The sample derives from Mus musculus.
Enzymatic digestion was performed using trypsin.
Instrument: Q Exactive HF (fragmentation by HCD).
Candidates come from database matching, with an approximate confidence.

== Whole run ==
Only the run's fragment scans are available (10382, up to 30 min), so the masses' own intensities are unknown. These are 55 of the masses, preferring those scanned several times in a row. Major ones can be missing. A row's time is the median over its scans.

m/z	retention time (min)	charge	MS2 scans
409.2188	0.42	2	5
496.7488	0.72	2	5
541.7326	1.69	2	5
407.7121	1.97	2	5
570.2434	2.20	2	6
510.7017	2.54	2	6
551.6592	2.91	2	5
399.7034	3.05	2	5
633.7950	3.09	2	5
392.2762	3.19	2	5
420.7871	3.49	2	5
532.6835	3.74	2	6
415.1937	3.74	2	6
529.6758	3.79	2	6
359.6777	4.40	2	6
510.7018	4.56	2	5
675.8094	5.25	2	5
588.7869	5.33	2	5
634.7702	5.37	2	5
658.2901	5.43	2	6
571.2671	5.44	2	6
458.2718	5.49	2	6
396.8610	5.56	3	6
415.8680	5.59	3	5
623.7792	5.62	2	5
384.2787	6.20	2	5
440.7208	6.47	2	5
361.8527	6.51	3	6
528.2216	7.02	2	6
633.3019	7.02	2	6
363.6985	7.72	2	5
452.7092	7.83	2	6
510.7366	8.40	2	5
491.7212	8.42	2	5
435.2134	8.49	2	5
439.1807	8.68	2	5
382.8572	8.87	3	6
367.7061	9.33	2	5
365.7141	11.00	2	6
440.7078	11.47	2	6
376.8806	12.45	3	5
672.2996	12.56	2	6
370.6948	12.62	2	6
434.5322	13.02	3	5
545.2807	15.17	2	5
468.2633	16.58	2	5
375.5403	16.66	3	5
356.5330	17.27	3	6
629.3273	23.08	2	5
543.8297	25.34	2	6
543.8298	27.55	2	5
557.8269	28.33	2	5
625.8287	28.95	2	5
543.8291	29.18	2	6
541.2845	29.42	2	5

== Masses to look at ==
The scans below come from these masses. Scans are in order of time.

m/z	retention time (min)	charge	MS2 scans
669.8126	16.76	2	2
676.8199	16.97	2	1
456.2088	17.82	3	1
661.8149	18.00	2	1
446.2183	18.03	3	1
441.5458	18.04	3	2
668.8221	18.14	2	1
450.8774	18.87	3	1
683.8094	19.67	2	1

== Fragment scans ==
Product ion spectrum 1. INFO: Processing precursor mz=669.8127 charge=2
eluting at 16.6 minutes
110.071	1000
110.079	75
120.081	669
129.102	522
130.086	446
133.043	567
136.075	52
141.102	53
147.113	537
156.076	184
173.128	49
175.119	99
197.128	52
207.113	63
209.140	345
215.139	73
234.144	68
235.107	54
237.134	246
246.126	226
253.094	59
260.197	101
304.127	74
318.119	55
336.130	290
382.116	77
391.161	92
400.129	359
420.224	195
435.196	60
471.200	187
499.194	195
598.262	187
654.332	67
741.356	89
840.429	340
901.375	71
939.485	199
What each peak is:
110.071: immonium H
120.081: immonium F
129.102: y(1)-H2O
130.086: y(1)-NH3
133.043: immonium C(cam)
147.113: y(1)
207.113: internal-SF-CO
209.140: internal-HV-CO
235.107: internal-SF
237.134: internal-HV
253.094: internal-DH
260.197: y(2)
336.130: b(3)-CH4SO
382.116: b(3)-H2O
400.129: b(3)
420.224: y(3)
435.196: b(4)-CH4SO
471.200: a(4)
499.194: b(4)
598.262: b(5)
654.332: y(5)
741.356: y(6)
840.429: y(7)
901.375: b(8)-H2O
939.485: y(8)
Likeliest peptide: M(ox)DHVVSSFC(cam)IK, probability 0.95

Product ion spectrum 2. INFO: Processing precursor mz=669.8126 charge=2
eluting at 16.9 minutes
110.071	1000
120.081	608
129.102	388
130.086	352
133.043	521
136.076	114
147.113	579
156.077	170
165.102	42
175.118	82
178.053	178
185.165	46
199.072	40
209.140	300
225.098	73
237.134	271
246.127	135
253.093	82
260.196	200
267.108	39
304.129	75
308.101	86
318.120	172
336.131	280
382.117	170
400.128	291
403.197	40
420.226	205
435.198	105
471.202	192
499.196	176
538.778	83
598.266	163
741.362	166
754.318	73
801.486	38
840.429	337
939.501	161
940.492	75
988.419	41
Same precursor as scan 1 and at about the same time. The peaks in common include scan 1's b(4), b(5), y(1), y(2), y(3), y(6), y(7) and y(8).
What each peak is:
110.071: immonium H
120.081: immonium F
129.102: y(1)-H2O
130.086: y(1)-NH3
133.043: immonium C(cam)
147.113: y(1)
199.072: b(2)-CH4SO
209.140: internal-HV-CO
225.098: internal-DH-CO
237.134: internal-HV
253.093: internal-DH
260.196: y(2)
336.131: b(3)-CH4SO
382.117: b(3)-H2O
400.128: b(3)
403.197: y(3)-NH3
420.226: y(3)
435.198: b(4)-CH4SO
471.202: a(4)
499.196: b(4)
538.778: y(9)++
598.266: b(5)
741.362: y(6)
754.318: b(7)-H2O
840.429: y(7)
939.501: y(8)
Likeliest peptide: M(ox)DHVVSSFC(cam)IK, probability 0.99

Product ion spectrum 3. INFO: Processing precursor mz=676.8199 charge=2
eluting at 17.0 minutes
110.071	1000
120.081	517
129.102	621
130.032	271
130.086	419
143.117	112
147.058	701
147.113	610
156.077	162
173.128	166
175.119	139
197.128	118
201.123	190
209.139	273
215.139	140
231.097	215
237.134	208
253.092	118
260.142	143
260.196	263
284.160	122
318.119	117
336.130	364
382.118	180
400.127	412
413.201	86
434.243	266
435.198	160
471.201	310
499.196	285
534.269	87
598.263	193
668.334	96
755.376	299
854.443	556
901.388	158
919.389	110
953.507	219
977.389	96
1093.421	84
Compared with scan 1, this peptide measures about 14.01 Da heavier. Recurring here: that scan's b(3), b(4), b(5), y(1) and y(2). Shifted by that mass: that scan's y(3) to 434.243, y(5) to 668.334, y(6) to 755.376, y(7) to 854.443, y(8) to 953.507.
What each peak is:
110.071: immonium H
120.081: immonium F
129.102: y(1)-H2O
130.086: y(1)-NH3
147.113: y(1)
209.139: internal-HV-CO
237.134: internal-HV
253.092: internal-DH
260.196: y(2)
336.130: b(3)-CH4SO
382.118: b(3)-H2O
400.127: b(3)
434.243: y(3)
435.198: b(4)-CH4SO
471.201: a(4)
499.196: b(4)
534.269: b(5)-CH4SO
598.263: b(5)
668.334: y(5)
755.376: y(6)
854.443: y(7)
901.388: b(8)-H2O
919.389: b(8)
953.507: y(8)
Likeliest peptide: M(ox)DHVVSSFC(pam)IK, probability 0.85

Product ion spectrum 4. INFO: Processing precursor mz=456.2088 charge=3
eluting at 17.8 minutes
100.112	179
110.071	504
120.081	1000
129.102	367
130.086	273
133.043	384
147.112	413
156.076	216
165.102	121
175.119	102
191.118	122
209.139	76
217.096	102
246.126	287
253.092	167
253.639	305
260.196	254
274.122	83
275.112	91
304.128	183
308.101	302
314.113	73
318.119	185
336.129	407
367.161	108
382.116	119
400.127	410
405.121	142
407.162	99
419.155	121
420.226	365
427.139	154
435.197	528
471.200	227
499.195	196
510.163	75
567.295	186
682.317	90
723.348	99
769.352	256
Relative to scan 1, the neutral mass is about 27.99 Da heavier. Recurring here: scan 1's b(3), b(4), y(1), y(2) and y(3). Moved by the same mass: that scan's y(5) to 682.317, y(6) to 769.352.
What each peak is:
110.071: immonium H
120.081: immonium F
129.102: y(1)-H2O
130.086: y(1)-NH3
133.043: immonium C(cam)
147.112: y(1)
246.126: internal-C(cam)I-CO
253.092: internal-DH
260.196: y(2)
274.122: internal-C(cam)I
336.129: b(3)-CH4SO
382.116: b(3)-H2O
400.127: b(3)
420.226: y(3)
435.197: b(4)-CH4SO
471.200: a(4)
499.195: b(4)
510.163: internal-SS(fo)FC(cam)
567.295: y(4)
682.317: y(5)
769.352: y(6)
Likeliest peptide: M(ox)DHVVSS(fo)FC(cam)IK, probability 0.80; or M(ox)DHVVS(fo)SFC(cam)IK, probability 0.10
Too few site-determining ions to place the modification firmly.

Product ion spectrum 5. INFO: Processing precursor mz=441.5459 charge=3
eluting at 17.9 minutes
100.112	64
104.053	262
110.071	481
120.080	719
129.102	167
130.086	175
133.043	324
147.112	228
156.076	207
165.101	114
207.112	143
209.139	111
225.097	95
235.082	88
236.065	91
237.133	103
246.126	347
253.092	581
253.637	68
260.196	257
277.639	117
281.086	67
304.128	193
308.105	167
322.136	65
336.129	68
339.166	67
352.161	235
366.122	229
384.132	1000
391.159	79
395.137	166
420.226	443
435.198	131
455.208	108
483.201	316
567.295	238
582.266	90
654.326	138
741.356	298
Compared with scan 2, the neutral mass is about 15.99 Da lighter. Recurring here: scan 2's y(1), y(2), y(3) and y(6). Shifted by that mass: scan 2's b(3) to 384.132, b(4) to 483.201, b(5) to 582.266.
What each peak is:
104.053: immonium M
110.071: immonium H
120.080: immonium F
129.102: y(1)-H2O
130.086: y(1)-NH3
133.043: immonium C(cam)
147.112: y(1)
209.139: internal-HV-CO
225.097: internal-DH-CO
237.133: internal-HV
253.092: internal-DH
260.196: y(2)
308.105: internal-FC(cam)
352.161: internal-DHV
366.122: b(3)-H2O
384.132: b(3)
395.137: internal-SFC(cam)
420.226: y(3)
455.208: a(4)
483.201: b(4)
567.295: y(4)
582.266: b(5)
654.326: y(5)
741.356: y(6)
Likeliest peptide: MDHVVSSFC(cam)IK, probability 0.99

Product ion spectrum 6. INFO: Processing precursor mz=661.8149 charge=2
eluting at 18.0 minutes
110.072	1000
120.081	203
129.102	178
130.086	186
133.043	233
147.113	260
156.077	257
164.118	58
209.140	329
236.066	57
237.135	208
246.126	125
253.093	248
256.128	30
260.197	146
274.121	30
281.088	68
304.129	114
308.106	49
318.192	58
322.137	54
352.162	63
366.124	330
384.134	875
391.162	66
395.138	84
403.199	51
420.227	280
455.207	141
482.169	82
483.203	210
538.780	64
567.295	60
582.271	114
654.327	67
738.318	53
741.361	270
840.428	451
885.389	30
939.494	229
Same neutral mass as scan 5, in a different charge state and at about the same time. Shared peaks include scan 5's b(4), b(5), y(1), y(2), y(3), y(4), y(5) and y(6).
What each peak is:
110.072: immonium H
120.081: immonium F
129.102: y(1)-H2O
130.086: y(1)-NH3
133.043: immonium C(cam)
147.113: y(1)
209.140: internal-HV-CO
237.135: internal-HV
246.126: internal-C(cam)I-CO
253.093: internal-DH
260.197: y(2)
274.121: internal-C(cam)I
304.129: internal-SSF-H2O
308.106: internal-FC(cam)
322.137: internal-SSF
352.162: internal-DHV
366.124: b(3)-H2O
384.134: b(3)
395.138: internal-SFC(cam)
403.199: y(3)-NH3
420.227: y(3)
455.207: a(4)
482.169: internal-SSFC(cam)
483.203: b(4)
538.780: y(9)++
567.295: y(4)
582.271: b(5)
654.327: y(5)
738.318: b(7)-H2O
741.361: y(6)
840.428: y(7)
885.389: b(8)-H2O
939.494: y(8)
Likeliest peptide: MDHVVSSFC(cam)IK, probability 0.99

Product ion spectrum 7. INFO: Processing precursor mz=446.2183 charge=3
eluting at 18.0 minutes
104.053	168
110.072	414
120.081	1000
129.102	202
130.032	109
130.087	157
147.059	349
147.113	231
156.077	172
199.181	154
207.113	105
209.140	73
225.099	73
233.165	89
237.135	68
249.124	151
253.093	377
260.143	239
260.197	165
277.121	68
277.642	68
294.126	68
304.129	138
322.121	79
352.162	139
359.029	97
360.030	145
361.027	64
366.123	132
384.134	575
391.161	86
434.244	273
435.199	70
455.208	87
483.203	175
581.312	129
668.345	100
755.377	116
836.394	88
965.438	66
Compared with scan 5, this peptide measures about 14.02 Da heavier. Shared peaks include scan 5's b(3), b(4), y(1) and y(2). Shifted by that mass: scan 5's y(3) to 434.244, y(4) to 581.312, y(5) to 668.345, y(6) to 755.377.
What each peak is:
104.053: immonium M
110.072: immonium H
120.081: immonium F
129.102: y(1)-H2O
130.087: y(1)-NH3
147.113: y(1)
209.140: internal-HV-CO
225.099: internal-DH-CO
237.135: internal-HV
253.093: internal-DH
260.197: y(2)
294.126: internal-FC(pam)-CO
322.121: internal-FC(pam)
352.162: internal-DHV
366.123: b(3)-H2O
384.134: b(3)
434.244: y(3)
455.208: a(4)
483.203: b(4)
581.312: y(4)
668.345: y(5)
755.377: y(6)
Likeliest peptide: MDHVVSSFC(pam)IK, probability 0.90

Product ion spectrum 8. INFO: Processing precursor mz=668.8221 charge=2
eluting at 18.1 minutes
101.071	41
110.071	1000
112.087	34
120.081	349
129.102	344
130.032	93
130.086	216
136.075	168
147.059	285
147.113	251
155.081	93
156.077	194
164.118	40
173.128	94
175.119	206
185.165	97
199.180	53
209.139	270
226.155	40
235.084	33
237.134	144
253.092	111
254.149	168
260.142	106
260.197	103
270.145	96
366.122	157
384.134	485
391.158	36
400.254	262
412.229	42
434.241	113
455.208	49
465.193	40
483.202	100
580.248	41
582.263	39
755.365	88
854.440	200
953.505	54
The same neutral mass as scan 7, in a different charge state and at about the same time. The peaks in common include that scan's b(3), b(4), y(1), y(2), y(3) and y(6).
What each peak is:
110.071: immonium H
120.081: immonium F
129.102: y(1)-H2O
130.086: y(1)-NH3
147.113: y(1)
209.139: internal-HV-CO
237.134: internal-HV
253.092: internal-DH
260.197: y(2)
366.122: b(3)-H2O
384.134: b(3)
434.241: y(3)
455.208: a(4)
465.193: b(4)-H2O
483.202: b(4)
582.263: b(5)
755.365: y(6)
854.440: y(7)
953.505: y(8)
Likeliest peptide: MDHVVSSFC(pam)IK, probability 0.90

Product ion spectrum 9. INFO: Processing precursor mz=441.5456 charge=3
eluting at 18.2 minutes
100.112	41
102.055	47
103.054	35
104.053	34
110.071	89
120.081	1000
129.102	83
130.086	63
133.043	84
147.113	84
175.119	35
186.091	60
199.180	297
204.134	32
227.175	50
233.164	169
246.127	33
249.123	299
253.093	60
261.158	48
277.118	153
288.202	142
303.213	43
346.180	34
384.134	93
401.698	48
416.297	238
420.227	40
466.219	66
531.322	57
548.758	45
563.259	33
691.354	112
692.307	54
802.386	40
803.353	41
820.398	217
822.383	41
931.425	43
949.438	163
What each peak is:
104.053: immonium M
110.071: immonium H
120.081: immonium F
129.102: y(1)-H2O
130.086: y(1)-NH3
133.043: immonium C(cam)
147.113: y(1)
384.134: b(3)
420.227: y(3)
Likeliest peptide: MDHVVSSFC(cam)IK, probability 0.40

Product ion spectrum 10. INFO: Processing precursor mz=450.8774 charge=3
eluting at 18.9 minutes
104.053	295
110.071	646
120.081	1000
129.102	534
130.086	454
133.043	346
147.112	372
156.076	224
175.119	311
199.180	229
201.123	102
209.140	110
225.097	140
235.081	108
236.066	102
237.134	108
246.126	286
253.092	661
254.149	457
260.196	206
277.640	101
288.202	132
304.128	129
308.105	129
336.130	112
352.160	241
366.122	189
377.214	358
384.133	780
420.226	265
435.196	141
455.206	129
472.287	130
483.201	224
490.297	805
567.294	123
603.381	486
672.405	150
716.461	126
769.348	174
What each peak is:
104.053: immonium M
110.071: immonium H
120.081: immonium F
129.102: y(1)-H2O
130.086: y(1)-NH3
133.043: immonium C(cam)
147.112: y(1)
209.140: internal-HV-CO
225.097: internal-DH-CO
237.134: internal-HV
253.092: internal-DH
260.196: y(2)
308.105: internal-FC(cam)
352.160: internal-DHV
366.122: b(3)-H2O
384.133: b(3)
420.226: y(3)
455.206: a(4)
483.201: b(4)
567.294: y(4)
769.348: y(6)
Likeliest peptide: MDHVVSS(fo)FC(cam)IK, probability 0.45; or MDHVVS(fo)SFC(cam)IK, probability 0.45
Too few site-determining ions to place the modification firmly.

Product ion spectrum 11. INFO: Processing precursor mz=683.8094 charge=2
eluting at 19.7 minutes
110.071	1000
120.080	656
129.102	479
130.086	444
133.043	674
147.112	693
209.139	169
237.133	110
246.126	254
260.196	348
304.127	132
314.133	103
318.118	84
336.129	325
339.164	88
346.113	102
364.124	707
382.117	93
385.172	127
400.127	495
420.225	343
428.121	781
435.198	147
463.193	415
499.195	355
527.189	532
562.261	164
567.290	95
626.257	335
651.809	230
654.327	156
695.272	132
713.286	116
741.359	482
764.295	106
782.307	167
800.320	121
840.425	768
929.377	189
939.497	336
Relative to scan 1, the neutral mass is about 27.99 Da heavier. The peaks in common include scan 1's y(1), y(2), y(3), y(5), y(6), y(7) and y(8). Moved by the same mass: scan 1's b(3) to 428.121, b(4) to 527.189, b(5) to 626.257.
What each peak is:
110.071: immonium H
120.080: immonium F
129.102: y(1)-H2O
130.086: y(1)-NH3
133.043: immonium C(cam)
147.112: y(1)
209.139: internal-HV-CO
237.133: internal-HV
260.196: y(2)
364.124: b(3)-CH4SO
400.127: a(3)
420.225: y(3)
428.121: b(3)
463.193: b(4)-CH4SO
499.195: a(4)
527.189: b(4)
562.261: b(5)-CH4SO
567.290: y(4)
626.257: b(5)
651.809: p-CH4SO++
654.327: y(5)
695.272: b(6)-H2O
713.286: b(6)
741.359: y(6)
782.307: b(7)-H2O
800.320: b(7)
840.425: y(7)
929.377: b(8)-H2O
939.497: y(8)
Likeliest peptide: (fo)-M(ox)DHVVSSFC(cam)IK, probability 0.80; or (fo)-MDH(ox)VVSSFC(cam)IK, probability 0.05
Too few site-determining ions to place the modification firmly.

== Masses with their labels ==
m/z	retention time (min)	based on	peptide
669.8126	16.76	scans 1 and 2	M(ox)DHVVSSFC(cam)IK
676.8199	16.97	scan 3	M(ox)DHVVSSFC(pam)IK
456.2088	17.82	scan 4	M(ox)DHVVSS(fo)FC(cam)IK (site uncertain)
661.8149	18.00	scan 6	MDHVVSSFC(cam)IK
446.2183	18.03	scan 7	MDHVVSSFC(pam)IK
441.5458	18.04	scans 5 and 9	MDHVVSSFC(cam)IK
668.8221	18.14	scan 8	MDHVVSSFC(pam)IK
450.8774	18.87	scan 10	MDHVVSS(fo)FC(cam)IK (site uncertain)
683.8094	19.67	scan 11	(fo)-M(ox)DHVVSSFC(cam)IK (site uncertain)